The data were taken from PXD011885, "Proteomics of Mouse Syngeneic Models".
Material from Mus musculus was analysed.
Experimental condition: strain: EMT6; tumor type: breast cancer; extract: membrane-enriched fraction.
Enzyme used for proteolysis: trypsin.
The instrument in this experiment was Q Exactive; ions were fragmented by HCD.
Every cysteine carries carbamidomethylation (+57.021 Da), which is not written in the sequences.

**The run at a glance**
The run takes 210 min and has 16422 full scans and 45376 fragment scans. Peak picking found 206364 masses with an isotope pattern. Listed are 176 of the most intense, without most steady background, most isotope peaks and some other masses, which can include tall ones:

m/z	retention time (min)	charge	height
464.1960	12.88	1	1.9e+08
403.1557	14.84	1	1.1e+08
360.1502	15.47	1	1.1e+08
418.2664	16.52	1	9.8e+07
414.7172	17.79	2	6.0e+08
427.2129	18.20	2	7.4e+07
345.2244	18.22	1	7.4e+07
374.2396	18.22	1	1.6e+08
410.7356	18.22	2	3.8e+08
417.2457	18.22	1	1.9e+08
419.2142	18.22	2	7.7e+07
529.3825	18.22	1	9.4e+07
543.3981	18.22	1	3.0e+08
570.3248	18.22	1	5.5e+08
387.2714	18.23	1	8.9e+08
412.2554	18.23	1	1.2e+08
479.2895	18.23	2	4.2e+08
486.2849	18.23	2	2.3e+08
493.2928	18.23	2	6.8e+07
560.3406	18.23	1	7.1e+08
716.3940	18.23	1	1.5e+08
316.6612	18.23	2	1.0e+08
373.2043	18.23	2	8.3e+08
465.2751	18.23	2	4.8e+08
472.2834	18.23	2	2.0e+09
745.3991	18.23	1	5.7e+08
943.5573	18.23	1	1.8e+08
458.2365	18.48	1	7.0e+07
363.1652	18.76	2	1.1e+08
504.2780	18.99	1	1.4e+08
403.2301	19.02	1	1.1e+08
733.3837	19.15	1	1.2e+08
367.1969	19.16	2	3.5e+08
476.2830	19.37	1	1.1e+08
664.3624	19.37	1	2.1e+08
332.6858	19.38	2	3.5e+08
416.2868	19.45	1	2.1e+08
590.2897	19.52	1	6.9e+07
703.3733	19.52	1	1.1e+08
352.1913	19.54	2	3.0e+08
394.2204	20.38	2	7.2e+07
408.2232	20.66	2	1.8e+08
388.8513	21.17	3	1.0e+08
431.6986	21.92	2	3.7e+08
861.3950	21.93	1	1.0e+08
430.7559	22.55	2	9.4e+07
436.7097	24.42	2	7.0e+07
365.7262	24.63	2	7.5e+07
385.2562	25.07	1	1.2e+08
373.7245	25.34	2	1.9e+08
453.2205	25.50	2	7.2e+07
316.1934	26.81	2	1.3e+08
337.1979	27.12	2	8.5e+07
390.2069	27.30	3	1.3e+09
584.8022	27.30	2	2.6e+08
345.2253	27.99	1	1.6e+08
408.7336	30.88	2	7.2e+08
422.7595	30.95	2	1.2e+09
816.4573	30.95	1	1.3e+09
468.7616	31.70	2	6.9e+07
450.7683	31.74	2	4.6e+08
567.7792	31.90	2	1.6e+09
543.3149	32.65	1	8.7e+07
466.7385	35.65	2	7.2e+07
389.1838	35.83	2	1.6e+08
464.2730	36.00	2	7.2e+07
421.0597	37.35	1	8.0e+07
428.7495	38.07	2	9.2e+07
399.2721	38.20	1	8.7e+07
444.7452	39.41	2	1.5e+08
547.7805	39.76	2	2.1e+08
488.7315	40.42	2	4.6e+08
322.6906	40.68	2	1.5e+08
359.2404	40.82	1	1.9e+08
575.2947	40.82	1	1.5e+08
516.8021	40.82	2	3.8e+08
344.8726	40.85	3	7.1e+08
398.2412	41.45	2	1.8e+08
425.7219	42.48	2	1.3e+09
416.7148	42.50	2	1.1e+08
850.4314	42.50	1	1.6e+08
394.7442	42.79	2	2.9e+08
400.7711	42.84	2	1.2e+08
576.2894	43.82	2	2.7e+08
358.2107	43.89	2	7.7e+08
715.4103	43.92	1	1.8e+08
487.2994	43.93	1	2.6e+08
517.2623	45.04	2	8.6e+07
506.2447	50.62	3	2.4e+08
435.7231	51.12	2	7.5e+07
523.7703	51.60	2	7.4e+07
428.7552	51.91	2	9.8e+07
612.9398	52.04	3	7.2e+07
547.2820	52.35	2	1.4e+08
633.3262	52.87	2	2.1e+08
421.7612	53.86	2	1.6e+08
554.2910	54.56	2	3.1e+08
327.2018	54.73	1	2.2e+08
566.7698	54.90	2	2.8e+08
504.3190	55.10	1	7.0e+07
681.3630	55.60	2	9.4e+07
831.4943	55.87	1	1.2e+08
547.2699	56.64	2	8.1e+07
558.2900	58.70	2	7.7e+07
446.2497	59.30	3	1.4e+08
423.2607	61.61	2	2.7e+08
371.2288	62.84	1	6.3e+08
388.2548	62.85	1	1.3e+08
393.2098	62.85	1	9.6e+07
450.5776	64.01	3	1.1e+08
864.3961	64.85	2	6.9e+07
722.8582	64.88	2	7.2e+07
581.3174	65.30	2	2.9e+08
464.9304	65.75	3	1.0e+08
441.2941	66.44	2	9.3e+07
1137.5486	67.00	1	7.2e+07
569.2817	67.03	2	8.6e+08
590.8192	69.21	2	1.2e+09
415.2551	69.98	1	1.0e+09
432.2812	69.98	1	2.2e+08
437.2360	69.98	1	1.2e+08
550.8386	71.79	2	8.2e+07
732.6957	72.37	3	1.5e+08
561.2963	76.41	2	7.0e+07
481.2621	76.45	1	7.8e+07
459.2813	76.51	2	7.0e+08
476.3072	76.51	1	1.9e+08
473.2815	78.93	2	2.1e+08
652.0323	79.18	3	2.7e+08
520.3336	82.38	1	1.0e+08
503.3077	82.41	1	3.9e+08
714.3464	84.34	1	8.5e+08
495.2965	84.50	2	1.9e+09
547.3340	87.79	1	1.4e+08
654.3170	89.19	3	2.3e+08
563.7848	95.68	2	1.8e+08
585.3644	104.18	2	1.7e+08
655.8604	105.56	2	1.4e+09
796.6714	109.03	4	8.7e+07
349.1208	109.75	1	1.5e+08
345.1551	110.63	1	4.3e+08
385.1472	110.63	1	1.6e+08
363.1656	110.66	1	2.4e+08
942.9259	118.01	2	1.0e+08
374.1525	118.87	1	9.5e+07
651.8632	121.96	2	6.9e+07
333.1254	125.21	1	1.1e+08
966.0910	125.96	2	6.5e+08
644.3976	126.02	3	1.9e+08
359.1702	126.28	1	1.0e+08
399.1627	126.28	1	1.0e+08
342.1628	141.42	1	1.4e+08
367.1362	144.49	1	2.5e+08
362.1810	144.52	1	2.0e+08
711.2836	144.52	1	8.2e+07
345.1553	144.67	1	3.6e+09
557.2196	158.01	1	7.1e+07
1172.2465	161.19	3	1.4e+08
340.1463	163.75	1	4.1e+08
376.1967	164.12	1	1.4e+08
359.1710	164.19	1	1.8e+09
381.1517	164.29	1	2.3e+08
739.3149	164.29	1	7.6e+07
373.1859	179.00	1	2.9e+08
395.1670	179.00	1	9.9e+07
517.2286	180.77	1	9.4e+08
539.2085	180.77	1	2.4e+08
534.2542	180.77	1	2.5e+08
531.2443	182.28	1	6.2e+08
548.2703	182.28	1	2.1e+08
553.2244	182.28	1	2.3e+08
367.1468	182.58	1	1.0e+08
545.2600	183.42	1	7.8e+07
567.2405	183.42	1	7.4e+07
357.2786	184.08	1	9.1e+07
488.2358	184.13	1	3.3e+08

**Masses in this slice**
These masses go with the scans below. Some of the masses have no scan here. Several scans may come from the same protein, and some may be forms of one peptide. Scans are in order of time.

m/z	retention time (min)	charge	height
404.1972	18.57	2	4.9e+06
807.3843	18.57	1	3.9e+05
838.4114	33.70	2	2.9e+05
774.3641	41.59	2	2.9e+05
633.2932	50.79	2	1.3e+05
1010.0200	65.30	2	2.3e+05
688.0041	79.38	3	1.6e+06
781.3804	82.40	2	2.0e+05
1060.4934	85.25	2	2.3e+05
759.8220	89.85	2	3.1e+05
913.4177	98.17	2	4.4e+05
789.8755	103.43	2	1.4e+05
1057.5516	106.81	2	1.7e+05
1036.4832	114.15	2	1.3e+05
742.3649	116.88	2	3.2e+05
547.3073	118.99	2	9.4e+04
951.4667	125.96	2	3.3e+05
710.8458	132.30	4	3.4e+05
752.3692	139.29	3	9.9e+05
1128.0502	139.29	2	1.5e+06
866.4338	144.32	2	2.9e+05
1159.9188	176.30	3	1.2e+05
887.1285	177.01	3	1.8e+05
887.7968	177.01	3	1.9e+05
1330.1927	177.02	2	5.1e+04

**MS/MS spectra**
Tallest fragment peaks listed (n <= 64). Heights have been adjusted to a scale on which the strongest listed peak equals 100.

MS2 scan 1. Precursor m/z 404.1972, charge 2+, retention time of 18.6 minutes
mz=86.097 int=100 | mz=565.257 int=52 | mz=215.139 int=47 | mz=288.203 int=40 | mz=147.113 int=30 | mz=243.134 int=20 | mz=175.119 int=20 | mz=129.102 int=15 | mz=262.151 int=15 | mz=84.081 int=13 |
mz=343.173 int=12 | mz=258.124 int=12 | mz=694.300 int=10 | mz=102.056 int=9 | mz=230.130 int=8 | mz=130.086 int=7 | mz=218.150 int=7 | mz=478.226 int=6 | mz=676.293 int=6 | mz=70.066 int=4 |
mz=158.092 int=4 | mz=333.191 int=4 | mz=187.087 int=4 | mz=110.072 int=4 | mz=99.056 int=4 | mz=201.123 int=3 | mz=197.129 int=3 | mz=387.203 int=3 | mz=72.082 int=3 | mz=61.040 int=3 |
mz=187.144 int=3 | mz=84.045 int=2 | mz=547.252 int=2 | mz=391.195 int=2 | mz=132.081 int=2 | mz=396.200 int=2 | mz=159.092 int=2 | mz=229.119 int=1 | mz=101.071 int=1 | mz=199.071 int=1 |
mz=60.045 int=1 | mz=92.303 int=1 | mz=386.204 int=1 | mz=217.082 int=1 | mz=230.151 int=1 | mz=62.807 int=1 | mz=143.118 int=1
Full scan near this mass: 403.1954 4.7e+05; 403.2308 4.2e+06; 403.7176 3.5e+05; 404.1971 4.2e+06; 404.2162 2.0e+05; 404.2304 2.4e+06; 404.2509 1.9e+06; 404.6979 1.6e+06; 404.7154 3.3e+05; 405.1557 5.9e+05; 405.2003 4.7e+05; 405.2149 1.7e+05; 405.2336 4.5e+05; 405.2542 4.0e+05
Assignments: 60.045 = immonium S, 84.045 = immonium E-18, 86.097 = immonium L/I, 102.056 = immonium E, 158.092 = y1-17, 175.119 = y1, 199.071 = internal-ES-18, 215.139 = a2, 217.082 = internal-ES, 243.134 = b2, 262.151 = y2, 391.195 = y3, 478.226 = y4, 547.252 = y5-18, 565.257 = y5, 676.293 = y6-18, 694.300 = y6
Peptide: LESSESR
Reliability: confident, 99%
Could also be: none
Source protein: Prelamin-A/C (Lmna, P48678)

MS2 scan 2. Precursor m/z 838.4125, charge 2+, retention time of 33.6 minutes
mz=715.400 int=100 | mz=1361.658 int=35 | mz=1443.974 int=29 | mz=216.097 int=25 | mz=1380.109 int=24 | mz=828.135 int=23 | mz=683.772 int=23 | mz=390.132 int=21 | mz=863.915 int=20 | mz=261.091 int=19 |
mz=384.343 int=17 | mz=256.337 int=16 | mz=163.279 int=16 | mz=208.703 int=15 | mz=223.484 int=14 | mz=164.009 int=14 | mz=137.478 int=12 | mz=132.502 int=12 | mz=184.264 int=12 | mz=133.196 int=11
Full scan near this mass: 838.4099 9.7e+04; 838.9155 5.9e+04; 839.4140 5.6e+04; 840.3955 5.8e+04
Assignments: 216.097 = b2, 715.400 = y6, 1361.658 = y13
Peptide: NTVTQSASGDPEVDKK
Reliability: tentative, 60%
Could also be: none
Source protein: Eukaryotic translation initiation factor 2A (Eif2a, Q8BJW6), if the peptide is right

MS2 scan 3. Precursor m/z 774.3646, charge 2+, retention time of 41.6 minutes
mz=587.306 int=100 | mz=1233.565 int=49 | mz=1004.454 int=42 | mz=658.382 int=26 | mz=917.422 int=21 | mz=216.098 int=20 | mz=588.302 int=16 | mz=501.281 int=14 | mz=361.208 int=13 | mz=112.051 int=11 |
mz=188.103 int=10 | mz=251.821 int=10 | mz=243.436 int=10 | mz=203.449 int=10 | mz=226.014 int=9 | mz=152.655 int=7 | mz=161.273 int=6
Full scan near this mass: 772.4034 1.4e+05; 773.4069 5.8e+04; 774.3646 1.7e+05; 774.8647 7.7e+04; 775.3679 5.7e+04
Assignments: 188.103 = a2, 216.098 = b2, 361.208 = y3, 587.306 = y5, 917.422 = y9, 1004.454 = y10, 1233.565 = y12
Peptide: NTVTQSASGDPEVDK
Reliability: fairly confident, 90%
Could also be: none
Source protein: Eukaryotic translation initiation factor 2A (Eif2a, Q8BJW6)

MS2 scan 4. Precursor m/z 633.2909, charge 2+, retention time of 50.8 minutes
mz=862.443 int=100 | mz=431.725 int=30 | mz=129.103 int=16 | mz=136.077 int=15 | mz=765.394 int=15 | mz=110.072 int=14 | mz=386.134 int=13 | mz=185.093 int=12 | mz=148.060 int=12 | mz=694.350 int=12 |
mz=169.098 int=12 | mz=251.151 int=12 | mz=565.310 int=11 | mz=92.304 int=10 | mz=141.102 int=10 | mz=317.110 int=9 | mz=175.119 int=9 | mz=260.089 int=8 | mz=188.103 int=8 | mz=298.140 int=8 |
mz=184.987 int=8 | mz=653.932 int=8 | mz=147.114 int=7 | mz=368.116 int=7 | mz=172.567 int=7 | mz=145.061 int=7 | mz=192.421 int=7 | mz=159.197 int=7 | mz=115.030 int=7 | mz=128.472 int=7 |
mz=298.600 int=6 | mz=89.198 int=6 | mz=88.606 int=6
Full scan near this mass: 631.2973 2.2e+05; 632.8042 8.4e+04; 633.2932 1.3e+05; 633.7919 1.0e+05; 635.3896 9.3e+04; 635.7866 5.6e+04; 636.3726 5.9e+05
Assignments: 136.077 = immonium Y, 141.102 = internal-PA-28, 145.061 = b2, 169.098 = internal-PA, 175.119 = y1, 260.089 = internal-SGD, 298.140 = internal-PAE, 317.110 = internal-GSGD, 386.134 = b5-18, 431.725 = y7(2+), 565.310 = y4, 694.350 = y5, 765.394 = y6, 862.443 = y7
Peptide: SGSGDPAEYNLR
Reliability: confident, 99%
Could also be: none
Source protein: Prelamin-A/C (Lmna, P48678)

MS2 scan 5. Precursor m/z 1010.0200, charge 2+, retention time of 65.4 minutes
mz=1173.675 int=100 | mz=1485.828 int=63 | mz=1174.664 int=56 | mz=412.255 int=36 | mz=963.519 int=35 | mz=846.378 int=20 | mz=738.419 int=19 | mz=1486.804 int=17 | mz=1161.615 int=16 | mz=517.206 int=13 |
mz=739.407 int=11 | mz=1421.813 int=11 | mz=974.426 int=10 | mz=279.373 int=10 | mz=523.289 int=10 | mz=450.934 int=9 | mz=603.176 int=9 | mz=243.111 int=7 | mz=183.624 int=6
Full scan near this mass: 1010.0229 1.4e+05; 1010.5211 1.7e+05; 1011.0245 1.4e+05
Assignments: 243.111 = internal-QN, 412.255 = y4, 517.206 = b5-17, 523.289 = y5-17, 738.419 = y7, 846.378 = b9, 963.519 = y9, 1173.675 = y11, 1485.828 = y15
Peptide: YGAQNPSGAPLPQPTQPAPK
Reliability: fairly confident, 90%
Could also be: none
Source protein: Ubiquitin-conjugating enzyme E2 J1 (Ube2j1, Q9JJZ4)

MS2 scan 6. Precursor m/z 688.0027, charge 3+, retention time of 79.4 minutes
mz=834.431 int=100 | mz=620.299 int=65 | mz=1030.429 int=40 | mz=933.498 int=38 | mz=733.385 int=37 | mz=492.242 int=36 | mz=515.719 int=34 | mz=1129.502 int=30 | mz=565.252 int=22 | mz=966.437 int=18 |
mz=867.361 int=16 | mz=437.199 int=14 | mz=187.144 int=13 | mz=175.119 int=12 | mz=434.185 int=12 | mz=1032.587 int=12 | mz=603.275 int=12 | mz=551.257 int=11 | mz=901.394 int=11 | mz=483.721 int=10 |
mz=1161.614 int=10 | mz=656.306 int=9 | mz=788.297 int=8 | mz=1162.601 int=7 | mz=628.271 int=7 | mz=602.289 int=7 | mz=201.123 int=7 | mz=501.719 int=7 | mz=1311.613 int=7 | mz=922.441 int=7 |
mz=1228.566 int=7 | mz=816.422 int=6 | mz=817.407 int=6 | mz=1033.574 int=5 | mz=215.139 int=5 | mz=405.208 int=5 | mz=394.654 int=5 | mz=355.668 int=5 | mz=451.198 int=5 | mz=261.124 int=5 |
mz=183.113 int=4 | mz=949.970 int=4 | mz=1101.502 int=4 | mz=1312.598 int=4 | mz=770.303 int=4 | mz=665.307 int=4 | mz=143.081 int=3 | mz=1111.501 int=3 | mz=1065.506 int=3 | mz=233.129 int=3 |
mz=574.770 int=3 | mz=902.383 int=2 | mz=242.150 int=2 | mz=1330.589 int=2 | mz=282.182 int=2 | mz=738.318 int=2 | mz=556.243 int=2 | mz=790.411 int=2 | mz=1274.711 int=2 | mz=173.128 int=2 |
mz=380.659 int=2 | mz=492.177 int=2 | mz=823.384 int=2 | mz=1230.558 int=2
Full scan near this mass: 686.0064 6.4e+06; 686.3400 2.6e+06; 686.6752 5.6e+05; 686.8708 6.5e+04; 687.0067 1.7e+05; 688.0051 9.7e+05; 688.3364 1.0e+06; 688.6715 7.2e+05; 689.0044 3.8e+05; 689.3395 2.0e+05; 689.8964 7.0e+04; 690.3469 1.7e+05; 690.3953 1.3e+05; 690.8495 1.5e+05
Assignments: 173.128 = internal-VT-28, 175.119 = y1, 183.113 = internal-VT-18, 187.144 = internal-TL-28, 201.123 = internal-VT, 215.139 = internal-TL, 233.129 = a2, 242.150 = internal-LQ, 261.124 = b2, 394.654 = b6(2+), 405.208 = y3, 451.198 = b7(2+), 492.242 = y4, 515.719 = b8(2+), 556.243 = b9-18(2+), 565.252 = b9(2+), 602.289 = y5-18, 603.275 = y5-17, 620.299 = y5, 628.271 = b5, 656.306 = b11-18(2+), 665.307 = b11(2+), 733.385 = y6, 738.318 = internal-PTEHCI, 788.297 = b6, 816.422 = y7-18, 817.407 = y7-17, 834.431 = y7, 901.394 = b7, 933.498 = y8, 949.970 = y16(2+), 1030.429 = b8, 1101.502 = a9, 1129.502 = b9, 1161.614 = y10, 1228.566 = b10, 1311.613 = b11-18
Peptide: YPTEHCIEVVTLQSTER
Reliability: confident, 99%
Could also be: none
Source protein: Urokinase plasminogen activator surface receptor (Plaur, P35456)

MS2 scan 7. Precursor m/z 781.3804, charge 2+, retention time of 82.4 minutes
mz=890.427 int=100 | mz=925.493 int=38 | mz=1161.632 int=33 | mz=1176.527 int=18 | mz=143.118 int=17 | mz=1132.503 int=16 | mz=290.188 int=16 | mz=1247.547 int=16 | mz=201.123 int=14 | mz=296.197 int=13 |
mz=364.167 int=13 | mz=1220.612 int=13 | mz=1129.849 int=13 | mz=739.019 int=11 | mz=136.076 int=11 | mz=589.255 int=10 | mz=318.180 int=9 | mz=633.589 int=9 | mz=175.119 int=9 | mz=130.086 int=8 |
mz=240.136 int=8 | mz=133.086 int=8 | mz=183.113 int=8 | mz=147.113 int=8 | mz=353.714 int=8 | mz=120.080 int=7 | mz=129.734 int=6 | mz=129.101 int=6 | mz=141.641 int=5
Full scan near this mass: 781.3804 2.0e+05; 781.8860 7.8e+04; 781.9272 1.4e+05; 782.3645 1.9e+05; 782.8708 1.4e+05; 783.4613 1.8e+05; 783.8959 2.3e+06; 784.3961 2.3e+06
Assignments: 129.101 = y1-18, 130.086 = y1-17, 147.113 = y1, 183.113 = b2-18, 201.123 = b2, 296.197 = b3-18, 364.167 = y3, 890.427 = y8, 1176.527 = y11, 1247.547 = y12
Peptide: VTLADGNPLGCVCGK selected as M+1
Reliability: fairly confident, 90%
Could also be: none
Source protein: Inositol 1,4,5-trisphosphate receptor-interacting protein (Itprip, Q3TNL8)

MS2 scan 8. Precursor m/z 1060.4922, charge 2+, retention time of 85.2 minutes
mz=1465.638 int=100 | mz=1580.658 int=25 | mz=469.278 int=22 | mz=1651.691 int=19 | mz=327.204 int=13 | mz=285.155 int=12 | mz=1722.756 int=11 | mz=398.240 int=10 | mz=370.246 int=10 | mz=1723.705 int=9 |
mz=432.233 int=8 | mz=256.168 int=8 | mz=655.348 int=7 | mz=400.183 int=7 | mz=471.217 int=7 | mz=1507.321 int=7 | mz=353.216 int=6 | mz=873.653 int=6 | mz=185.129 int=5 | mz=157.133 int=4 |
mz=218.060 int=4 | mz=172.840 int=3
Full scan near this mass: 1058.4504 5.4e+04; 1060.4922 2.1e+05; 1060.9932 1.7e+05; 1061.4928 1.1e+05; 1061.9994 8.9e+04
Assignments: 157.133 = a2, 185.129 = b2, 218.060 = internal-GC, 256.168 = b3, 285.155 = internal-AAAA, 327.204 = b4, 370.246 = a5, 398.240 = b5, 432.233 = y3, 469.278 = b6, 655.348 = b8, 1465.638 = y13, 1580.658 = y14, 1651.691 = y15, 1722.756 = y16
Peptide: ALAAAAADPESSESGCSLAWR
Reliability: fairly confident, 90%
Could also be: none
Source protein: Long-chain fatty acid transport protein 3 (Slc27a3, O88561)

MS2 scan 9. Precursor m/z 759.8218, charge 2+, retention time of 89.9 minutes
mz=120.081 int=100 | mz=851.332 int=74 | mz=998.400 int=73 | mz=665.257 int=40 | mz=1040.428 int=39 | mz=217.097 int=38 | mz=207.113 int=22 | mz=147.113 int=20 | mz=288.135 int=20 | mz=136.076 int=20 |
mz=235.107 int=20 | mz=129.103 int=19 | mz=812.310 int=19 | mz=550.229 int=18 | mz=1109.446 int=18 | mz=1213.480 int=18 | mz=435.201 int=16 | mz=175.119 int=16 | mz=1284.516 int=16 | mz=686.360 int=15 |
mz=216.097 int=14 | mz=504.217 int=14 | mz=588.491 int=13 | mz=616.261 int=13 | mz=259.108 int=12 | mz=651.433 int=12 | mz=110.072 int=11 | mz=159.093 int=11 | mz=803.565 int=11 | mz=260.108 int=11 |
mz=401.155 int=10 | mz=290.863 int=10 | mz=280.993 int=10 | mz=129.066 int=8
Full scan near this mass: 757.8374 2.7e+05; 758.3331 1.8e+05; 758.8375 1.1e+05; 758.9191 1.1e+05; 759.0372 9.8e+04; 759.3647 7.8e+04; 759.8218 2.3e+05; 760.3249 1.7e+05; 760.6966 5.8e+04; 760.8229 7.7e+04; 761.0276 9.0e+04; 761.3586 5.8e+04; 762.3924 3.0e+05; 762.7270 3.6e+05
Assignments: 120.081 = immonium F, 129.103 = y1-18, 147.113 = y1, 159.093 = immonium W, 207.113 = a2, 216.097 = internal-SQ, 217.097 = b2-18, 235.107 = b2, 288.135 = b3-18, 435.201 = y3, 504.217 = b5-17, 550.229 = y4, 665.257 = y5, 851.332 = y6, 998.400 = y7, 1109.446 = y8-17, 1213.480 = y9, 1284.516 = y10
Peptide: FSASQFWDDCQK
Reliability: confident, 99%
Could also be: none
Source protein: Long-chain fatty acid transport protein 3 (Slc27a3, O88561)

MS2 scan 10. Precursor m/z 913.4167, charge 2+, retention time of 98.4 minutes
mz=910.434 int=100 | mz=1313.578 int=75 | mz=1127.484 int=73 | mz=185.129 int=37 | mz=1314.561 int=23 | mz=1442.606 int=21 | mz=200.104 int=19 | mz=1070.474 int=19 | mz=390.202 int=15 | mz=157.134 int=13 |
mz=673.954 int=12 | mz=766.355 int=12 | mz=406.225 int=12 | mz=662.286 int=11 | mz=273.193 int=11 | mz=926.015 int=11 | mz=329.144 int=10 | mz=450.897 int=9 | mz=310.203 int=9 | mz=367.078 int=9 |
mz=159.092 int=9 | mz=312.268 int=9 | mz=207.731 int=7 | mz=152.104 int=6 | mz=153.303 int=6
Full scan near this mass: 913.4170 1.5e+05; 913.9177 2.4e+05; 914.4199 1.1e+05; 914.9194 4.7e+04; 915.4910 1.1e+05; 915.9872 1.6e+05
Assignments: 157.134 = a2, 159.092 = immonium W, 185.129 = b2, 200.104 = internal-AQ, 329.144 = internal-AQE, 406.225 = y4, 910.434 = y8, 1070.474 = y9, 1127.484 = y10, 1313.578 = y11, 1442.606 = y12
Peptide: ALAQEWGCPFMETSAK
Reliability: fairly confident, 90%
Could also be: none
Source protein: Ras-related protein Rap-2c (Rap2c, Q8BU31)

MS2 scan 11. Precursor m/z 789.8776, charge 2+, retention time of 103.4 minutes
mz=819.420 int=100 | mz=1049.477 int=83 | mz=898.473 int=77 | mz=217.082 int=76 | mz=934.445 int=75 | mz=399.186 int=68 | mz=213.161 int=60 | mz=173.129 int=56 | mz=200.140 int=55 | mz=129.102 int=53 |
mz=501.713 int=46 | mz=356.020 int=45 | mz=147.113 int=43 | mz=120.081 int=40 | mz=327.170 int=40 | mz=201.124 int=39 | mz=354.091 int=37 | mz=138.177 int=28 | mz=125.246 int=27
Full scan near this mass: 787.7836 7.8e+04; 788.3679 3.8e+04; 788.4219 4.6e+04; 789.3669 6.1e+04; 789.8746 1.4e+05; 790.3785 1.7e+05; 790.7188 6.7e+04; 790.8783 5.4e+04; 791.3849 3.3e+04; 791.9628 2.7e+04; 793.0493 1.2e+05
Assignments: 120.081 = immonium F, 129.102 = y1-18, 147.113 = y1, 173.129 = internal-IS-28, 201.124 = internal-IS, 217.082 = b2, 399.186 = b4-18, 819.420 = y6, 934.445 = y7, 1049.477 = y8
Peptide: TDISLDDPNFWQK
Reliability: fairly confident, 90%
Could also be: none
Source protein: Chromodomain-helicase-DNA-binding protein 6 (Chd6, A3KFM7) (or a close relative)

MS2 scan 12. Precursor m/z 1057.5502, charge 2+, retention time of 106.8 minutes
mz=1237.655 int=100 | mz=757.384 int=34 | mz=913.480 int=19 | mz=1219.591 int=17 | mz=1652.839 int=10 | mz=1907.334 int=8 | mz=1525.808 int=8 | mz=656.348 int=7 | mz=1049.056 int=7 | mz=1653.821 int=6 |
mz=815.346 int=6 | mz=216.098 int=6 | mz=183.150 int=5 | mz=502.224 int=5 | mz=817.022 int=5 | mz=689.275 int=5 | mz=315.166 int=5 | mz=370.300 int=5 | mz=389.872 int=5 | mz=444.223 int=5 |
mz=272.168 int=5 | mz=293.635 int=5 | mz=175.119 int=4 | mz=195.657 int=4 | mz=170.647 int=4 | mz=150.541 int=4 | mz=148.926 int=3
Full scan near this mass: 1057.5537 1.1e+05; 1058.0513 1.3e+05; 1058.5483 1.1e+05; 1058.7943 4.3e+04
Assignments: 175.119 = y1, 216.098 = b2, 315.166 = b3, 444.223 = b4-18, 757.384 = y6, 913.480 = y8, 1237.655 = y12
Peptide: QSVFGASSLPAGVGVPEQLDR
Reliability: fairly confident, 90%
Could also be: none
Source protein: Inositol 1,4,5-trisphosphate-gated calcium channel ITPR3 (Itpr3, P70227)

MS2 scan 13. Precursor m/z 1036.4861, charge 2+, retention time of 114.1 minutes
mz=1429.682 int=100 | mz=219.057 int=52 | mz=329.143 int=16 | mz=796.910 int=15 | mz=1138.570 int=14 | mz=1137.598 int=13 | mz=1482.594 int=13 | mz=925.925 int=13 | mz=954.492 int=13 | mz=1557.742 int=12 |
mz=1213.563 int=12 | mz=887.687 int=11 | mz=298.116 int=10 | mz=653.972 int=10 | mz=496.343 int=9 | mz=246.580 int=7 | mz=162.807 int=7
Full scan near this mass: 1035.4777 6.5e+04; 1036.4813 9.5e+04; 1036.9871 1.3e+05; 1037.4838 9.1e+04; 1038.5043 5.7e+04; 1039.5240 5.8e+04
Assignments: 329.143 = b3, 1429.682 = y12, 1557.742 = y13
Peptide: AQEWQPVYSMSQLSFDR
Reliability: tentative, 60%
Could also be: none
Source protein: Tyrosine-protein kinase JAK1 (Jak1, P52332), if the peptide is right

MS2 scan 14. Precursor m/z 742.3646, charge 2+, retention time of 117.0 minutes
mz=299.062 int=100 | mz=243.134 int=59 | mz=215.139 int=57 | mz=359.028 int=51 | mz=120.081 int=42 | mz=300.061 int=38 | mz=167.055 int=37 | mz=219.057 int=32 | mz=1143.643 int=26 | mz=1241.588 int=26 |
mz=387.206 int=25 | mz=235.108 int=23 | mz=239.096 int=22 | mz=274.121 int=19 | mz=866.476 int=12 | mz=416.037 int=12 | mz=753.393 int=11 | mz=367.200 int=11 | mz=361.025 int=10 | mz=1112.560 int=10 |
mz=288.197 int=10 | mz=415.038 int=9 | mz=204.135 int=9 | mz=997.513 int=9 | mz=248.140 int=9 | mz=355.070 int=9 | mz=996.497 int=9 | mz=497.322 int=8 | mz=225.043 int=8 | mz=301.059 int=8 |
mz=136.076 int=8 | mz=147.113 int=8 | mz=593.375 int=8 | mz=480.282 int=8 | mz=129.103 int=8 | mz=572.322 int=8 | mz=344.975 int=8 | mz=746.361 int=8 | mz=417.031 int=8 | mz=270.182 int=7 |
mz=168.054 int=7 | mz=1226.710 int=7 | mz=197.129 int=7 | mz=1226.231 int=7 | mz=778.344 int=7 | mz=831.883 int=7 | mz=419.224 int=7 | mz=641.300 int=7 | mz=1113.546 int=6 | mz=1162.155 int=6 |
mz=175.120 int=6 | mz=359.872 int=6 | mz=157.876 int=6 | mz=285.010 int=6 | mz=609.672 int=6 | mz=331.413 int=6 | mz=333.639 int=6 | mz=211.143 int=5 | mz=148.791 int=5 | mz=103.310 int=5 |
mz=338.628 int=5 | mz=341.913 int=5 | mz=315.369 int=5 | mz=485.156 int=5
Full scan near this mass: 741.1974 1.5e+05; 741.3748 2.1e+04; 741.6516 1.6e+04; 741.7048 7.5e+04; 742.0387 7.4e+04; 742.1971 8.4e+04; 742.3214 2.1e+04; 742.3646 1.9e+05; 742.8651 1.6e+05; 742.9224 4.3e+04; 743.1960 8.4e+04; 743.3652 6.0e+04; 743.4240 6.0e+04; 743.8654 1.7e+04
Assignments: 129.103 = y1-18, 136.076 = immonium Y, 147.113 = y1, 204.135 = y2, 215.139 = a2, 243.134 = b2, 367.200 = y3, 387.206 = internal-LCL, 480.282 = y4, 593.375 = y5, 753.393 = y6, 866.476 = y7, 997.513 = y8, 1112.560 = y9, 1241.588 = y10
Peptide: LEEDMLCLLYGK
Reliability: confident, 99%
Could also be: none
Source protein: Inositol 1,4,5-trisphosphate receptor-interacting protein (Itprip, Q3TNL8)

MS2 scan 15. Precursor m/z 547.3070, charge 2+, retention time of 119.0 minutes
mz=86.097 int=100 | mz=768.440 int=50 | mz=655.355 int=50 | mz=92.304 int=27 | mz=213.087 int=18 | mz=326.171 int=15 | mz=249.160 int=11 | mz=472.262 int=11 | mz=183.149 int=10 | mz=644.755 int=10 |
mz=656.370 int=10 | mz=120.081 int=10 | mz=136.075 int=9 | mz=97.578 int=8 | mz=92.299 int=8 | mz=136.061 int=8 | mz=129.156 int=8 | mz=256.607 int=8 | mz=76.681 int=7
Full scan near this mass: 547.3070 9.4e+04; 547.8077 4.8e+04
Assignments: 86.097 = immonium L/I, 120.081 = immonium F, 136.075 = immonium Y, 213.087 = b2, 326.171 = b3, 655.355 = y5, 768.440 = y6
Peptide: DPILYLFGR
Reliability: fairly confident, 90%
Could also be: none
Source protein: Testis-expressed protein 2 (Tex2, Q6ZPJ0)

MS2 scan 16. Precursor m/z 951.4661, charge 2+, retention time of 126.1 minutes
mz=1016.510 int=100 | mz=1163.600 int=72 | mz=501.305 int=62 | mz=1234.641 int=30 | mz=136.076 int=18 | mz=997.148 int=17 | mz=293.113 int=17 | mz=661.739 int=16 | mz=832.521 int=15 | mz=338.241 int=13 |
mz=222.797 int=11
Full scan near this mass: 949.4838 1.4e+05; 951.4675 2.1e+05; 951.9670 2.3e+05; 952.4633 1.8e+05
Assignments: 136.076 = immonium Y, 293.113 = b2, 501.305 = y5, 1016.510 = y10, 1163.600 = y11, 1234.641 = y12
Peptide: YEFDLAFGELDTPGSLK
Reliability: fairly confident, 90%
Could also be: none
Source protein: Inositol 1,4,5-trisphosphate receptor-interacting protein (Itprip, Q3TNL8)

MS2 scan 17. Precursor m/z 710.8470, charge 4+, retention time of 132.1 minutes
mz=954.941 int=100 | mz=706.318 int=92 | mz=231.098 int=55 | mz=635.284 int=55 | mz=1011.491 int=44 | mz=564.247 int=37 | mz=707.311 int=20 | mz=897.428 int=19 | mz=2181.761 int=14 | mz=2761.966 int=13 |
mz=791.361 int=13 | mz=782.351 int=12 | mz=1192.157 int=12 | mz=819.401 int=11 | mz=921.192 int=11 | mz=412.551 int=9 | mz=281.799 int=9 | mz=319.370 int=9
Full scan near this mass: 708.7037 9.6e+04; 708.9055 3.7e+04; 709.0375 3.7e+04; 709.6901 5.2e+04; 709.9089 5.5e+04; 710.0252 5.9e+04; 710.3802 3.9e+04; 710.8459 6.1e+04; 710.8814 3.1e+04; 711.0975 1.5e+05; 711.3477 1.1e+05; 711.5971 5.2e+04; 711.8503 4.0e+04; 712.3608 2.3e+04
Assignments: 564.247 = y5, 635.284 = y6, 706.318 = y7, 782.351 = b14-18(2+), 791.361 = b14(2+), 819.401 = y8, 897.428 = b16(2+), 954.941 = b17(2+), 1011.491 = b18(2+)
Peptide: DGVEDHSPLMYHISLVDLLAACAEGK
Reliability: fairly confident, 90%
Could also be: none
Source protein: Inositol 1,4,5-trisphosphate-gated calcium channel ITPR3 (Itpr3, P70227)

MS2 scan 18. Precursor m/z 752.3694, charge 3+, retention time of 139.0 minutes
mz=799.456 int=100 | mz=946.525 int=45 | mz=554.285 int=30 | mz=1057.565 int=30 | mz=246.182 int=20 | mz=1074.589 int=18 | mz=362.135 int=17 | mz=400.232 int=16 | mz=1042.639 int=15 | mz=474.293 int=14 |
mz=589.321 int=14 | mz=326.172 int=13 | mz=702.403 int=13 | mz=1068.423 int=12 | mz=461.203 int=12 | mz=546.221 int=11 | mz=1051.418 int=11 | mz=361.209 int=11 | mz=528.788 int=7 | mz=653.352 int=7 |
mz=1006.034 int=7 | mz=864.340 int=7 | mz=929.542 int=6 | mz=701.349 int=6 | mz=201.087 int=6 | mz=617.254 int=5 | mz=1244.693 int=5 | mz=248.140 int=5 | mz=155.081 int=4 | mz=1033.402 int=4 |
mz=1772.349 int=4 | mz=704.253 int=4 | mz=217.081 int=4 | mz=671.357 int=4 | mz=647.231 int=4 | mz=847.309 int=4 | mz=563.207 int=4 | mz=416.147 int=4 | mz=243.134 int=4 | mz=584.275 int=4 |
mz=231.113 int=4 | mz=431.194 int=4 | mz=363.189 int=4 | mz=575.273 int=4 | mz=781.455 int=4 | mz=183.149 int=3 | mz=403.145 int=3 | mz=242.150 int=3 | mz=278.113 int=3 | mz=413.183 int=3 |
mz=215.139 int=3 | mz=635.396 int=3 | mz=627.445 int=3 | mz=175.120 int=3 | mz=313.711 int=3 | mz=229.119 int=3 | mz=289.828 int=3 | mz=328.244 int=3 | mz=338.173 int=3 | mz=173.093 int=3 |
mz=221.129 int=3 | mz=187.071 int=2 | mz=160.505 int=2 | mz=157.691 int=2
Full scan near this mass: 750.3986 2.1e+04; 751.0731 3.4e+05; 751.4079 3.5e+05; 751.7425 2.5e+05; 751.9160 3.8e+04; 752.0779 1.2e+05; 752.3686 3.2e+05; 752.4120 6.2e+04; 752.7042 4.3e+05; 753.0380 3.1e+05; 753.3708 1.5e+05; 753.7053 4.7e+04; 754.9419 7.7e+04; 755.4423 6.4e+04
Assignments: 173.093 = a2, 187.071 = internal-DA, 201.087 = b2, 217.081 = internal-TD, 229.119 = internal-LD, 242.150 = internal-IQ, 246.182 = y2, 326.172 = internal-PLD, 361.209 = y3, 400.232 = y7(2+), 403.145 = internal-TDAD, 431.194 = b4-18, 474.293 = y4, 528.788 = y9-18(2+), 546.221 = b5-18, 554.285 = internal-PLDLD, 589.321 = y5, 617.254 = b6-18, 653.352 = internal-PLDLDV, 702.403 = y6, 781.455 = y7-18, 799.456 = y7, 847.309 = b8-17, 864.340 = b8, 946.525 = y8, 1057.565 = y9-17, 1068.423 = b10, 1074.589 = y9, 1244.693 = y11
Peptide: EAFTDADNFGIQFPLDLDVK
Reliability: confident, 99%
Could also be: none
Source protein: Phospholipid scramblase 1 (Plscr1, Q9JJ00)

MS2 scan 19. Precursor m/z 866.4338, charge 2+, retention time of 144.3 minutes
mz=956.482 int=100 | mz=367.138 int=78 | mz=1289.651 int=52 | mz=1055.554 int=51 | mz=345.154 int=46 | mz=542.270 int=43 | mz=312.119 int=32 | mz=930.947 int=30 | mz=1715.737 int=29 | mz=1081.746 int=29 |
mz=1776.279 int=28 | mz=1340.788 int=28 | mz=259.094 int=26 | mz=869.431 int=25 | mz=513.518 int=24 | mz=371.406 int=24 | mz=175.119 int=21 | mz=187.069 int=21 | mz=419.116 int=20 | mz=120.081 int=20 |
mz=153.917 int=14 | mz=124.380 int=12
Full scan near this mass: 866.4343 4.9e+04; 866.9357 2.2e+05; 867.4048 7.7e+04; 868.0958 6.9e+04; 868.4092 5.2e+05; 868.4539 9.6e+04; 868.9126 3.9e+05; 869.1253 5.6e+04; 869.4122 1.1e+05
Assignments: 120.081 = immonium F, 175.119 = y1, 259.094 = b2, 312.119 = b3-18, 542.270 = y4, 956.482 = y8, 1055.554 = y9, 1289.651 = y11
Peptide: EEALSFVSLVDGYFR
Reliability: fairly confident, 90%
Could also be: none
Source protein: Tyrosine-protein kinase JAK1 (Jak1, P52332)

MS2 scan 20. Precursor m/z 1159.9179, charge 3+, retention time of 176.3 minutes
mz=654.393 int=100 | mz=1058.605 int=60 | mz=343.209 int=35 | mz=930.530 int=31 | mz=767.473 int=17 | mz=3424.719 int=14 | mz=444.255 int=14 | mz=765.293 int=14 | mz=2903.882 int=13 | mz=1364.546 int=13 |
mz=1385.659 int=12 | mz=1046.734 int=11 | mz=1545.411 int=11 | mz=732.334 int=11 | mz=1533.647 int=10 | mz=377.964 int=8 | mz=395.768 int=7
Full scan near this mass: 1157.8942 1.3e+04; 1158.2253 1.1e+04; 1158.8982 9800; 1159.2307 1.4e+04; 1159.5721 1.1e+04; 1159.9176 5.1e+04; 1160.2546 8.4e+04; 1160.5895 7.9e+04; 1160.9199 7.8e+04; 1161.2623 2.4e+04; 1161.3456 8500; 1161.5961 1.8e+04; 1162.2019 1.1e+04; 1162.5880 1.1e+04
Assignments: 343.209 = y3, 444.255 = y4, 654.393 = y6, 765.293 = b7, 767.473 = y7, 930.530 = y8, 1058.605 = y10
Peptide: MANEGFDPSVLSDPLYVLDQDIGAYLPLTPAR
Reliability: tentative, 60%
Could also be: none
Source protein: Long-chain fatty acid transport protein 3 (Slc27a3, O88561), if the peptide is right

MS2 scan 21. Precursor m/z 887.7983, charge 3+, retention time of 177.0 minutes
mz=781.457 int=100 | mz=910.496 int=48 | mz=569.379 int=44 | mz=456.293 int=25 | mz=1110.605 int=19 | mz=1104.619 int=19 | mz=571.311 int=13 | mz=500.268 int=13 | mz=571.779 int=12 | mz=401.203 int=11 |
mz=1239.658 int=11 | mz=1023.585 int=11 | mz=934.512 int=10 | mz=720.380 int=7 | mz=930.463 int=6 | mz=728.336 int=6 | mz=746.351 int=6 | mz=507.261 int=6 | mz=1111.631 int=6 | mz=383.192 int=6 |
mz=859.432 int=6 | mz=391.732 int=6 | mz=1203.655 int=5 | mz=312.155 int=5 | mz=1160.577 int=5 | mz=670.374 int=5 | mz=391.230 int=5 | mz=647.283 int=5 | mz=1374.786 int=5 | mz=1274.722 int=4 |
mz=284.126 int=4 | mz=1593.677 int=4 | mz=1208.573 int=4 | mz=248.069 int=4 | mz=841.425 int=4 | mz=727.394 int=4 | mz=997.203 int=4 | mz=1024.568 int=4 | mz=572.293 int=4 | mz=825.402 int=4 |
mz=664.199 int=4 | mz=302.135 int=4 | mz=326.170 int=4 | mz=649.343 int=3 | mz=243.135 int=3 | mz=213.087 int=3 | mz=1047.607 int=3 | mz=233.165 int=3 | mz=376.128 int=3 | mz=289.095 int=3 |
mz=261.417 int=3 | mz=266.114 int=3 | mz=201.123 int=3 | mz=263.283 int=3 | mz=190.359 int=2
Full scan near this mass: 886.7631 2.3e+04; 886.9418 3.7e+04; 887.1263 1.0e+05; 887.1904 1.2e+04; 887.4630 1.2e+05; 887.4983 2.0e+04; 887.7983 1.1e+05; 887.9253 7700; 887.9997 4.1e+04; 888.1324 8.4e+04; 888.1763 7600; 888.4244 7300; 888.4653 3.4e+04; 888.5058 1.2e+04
Assignments: 201.123 = internal-SL, 213.087 = internal-PD, 243.135 = internal-LE, 248.069 = b2, 284.126 = internal-ATE-18, 289.095 = internal-CGA, 302.135 = internal-ATE, 326.170 = internal-PDL, 376.128 = b4, 391.230 = y7(2+), 391.732 = y7(2+) M+1, 456.293 = y4, 569.379 = y5, 647.283 = b7, 728.336 = b8-18, 746.351 = b8, 781.457 = y7, 841.425 = b9-18, 859.432 = b9, 910.496 = y8, 930.463 = b10, 1023.585 = y9, 1110.605 = y10, 1239.658 = y11
Peptide: SCGASALVLATEFLESLEPDLPALR selected as M+2
Reliability: confident, 99%
Could also be: none
Source protein: Long-chain fatty acid transport protein 3 (Slc27a3, O88561)

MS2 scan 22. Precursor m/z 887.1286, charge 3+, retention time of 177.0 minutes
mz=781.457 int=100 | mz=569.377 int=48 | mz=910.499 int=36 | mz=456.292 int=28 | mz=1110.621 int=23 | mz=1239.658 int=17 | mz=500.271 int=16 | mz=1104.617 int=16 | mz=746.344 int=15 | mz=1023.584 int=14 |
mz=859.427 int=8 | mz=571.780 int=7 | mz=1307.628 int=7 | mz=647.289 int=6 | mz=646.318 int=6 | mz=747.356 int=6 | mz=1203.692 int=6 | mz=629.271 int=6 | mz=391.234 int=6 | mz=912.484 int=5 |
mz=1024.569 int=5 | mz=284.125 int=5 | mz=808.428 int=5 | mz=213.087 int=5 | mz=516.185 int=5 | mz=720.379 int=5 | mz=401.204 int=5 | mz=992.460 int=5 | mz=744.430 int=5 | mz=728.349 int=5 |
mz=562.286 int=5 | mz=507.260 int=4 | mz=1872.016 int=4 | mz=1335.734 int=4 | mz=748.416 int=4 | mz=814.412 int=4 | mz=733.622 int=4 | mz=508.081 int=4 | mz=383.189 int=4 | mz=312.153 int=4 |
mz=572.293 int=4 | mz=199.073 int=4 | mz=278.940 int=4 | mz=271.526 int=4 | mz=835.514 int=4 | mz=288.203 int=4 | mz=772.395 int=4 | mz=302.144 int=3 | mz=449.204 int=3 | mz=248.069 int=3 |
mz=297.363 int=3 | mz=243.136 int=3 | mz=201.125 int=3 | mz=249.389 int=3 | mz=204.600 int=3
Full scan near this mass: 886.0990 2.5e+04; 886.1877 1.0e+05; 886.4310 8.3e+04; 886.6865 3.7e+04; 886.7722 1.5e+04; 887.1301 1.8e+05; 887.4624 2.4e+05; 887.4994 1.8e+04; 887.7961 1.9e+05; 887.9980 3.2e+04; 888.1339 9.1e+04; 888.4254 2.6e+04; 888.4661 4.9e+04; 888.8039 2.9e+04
Assignments: 201.125 = internal-SL, 213.087 = internal-PD, 243.136 = internal-LE, 248.069 = b2, 288.203 = y2, 391.234 = y7(2+), 449.204 = internal-ATEF, 456.292 = y4, 516.185 = b6-18, 569.377 = y5, 629.271 = b7-18, 647.289 = b7, 746.344 = b8, 781.457 = y7, 859.427 = b9, 910.499 = y8, 1023.584 = y9, 1110.621 = y10, 1239.658 = y11, 1307.628 = b13
Peptide: SCGASALVLATEFLESLEPDLPALR
Reliability: confident, 99%
Could also be: none
Source protein: Long-chain fatty acid transport protein 3 (Slc27a3, O88561)

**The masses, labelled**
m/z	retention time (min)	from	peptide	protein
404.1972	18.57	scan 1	LESSESR	Lmna
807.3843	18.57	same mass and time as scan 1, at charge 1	LESSESR	Lmna
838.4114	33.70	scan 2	NTVTQSASGDPEVDKK (uncertain)	Eif2a, if the peptide is right
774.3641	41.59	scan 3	NTVTQSASGDPEVDK	Eif2a
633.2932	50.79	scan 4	SGSGDPAEYNLR	Lmna
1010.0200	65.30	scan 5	YGAQNPSGAPLPQPTQPAPK	Ube2j1
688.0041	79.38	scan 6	YPTEHCIEVVTLQSTER	Plaur
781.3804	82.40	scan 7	VTLADGNPLGCVCGK selected as M+1	Itprip
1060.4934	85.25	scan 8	ALAAAAADPESSESGCSLAWR	Slc27a3
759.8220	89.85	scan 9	FSASQFWDDCQK	Slc27a3
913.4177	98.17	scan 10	ALAQEWGCPFMETSAK	Rap2c
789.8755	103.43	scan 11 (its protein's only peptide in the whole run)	TDISLDDPNFWQK	Chd6 (or a close relative) (rests on one peptide)
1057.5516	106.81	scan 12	QSVFGASSLPAGVGVPEQLDR	Itpr3
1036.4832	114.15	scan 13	AQEWQPVYSMSQLSFDR (uncertain)	Jak1, if the peptide is right
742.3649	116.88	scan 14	LEEDMLCLLYGK	Itprip
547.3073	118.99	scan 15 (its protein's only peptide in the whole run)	DPILYLFGR	Tex2 (rests on one peptide)
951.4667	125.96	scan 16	YEFDLAFGELDTPGSLK	Itprip
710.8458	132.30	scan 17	DGVEDHSPLMYHISLVDLLAACAEGK	Itpr3
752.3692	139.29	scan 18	EAFTDADNFGIQFPLDLDVK	Plscr1
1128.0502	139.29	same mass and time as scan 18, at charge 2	EAFTDADNFGIQFPLDLDVK	Plscr1
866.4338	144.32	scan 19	EEALSFVSLVDGYFR	Jak1
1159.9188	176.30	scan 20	MANEGFDPSVLSDPLYVLDQDIGAYLPLTPAR (uncertain)	Slc27a3, if the peptide is right
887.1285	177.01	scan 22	SCGASALVLATEFLESLEPDLPALR	Slc27a3
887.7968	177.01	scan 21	SCGASALVLATEFLESLEPDLPALR selected as M+2	Slc27a3
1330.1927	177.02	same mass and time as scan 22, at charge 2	SCGASALVLATEFLESLEPDLPALR	Slc27a3

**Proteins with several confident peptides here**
- Scans 1 and 4: 2 peptides of Prelamin-A/C (Lmna, P48678). These scans cover residues 421-427 and 573-584 of its 665 residues.
- Scans 7, 14 and 16: 3 peptides of Inositol 1,4,5-trisphosphate receptor-interacting protein (Itprip, Q3TNL8). These scans cover residues 244-258, 261-272 and 322-338 of its 555 residues.
- Scans 8, 9, 21 and 22: 3 peptides of Long-chain fatty acid transport protein 3 (Slc27a3, O88561). These scans cover residues 50-70, 196-220 and 339-350 of its 667 residues. Scan 20 may belong here too.
- Scans 12 and 17: 2 peptides of Inositol 1,4,5-trisphosphate-gated calcium channel ITPR3 (Itpr3, P70227). These scans cover residues 933-953 and 1354-1379 of its 2670 residues.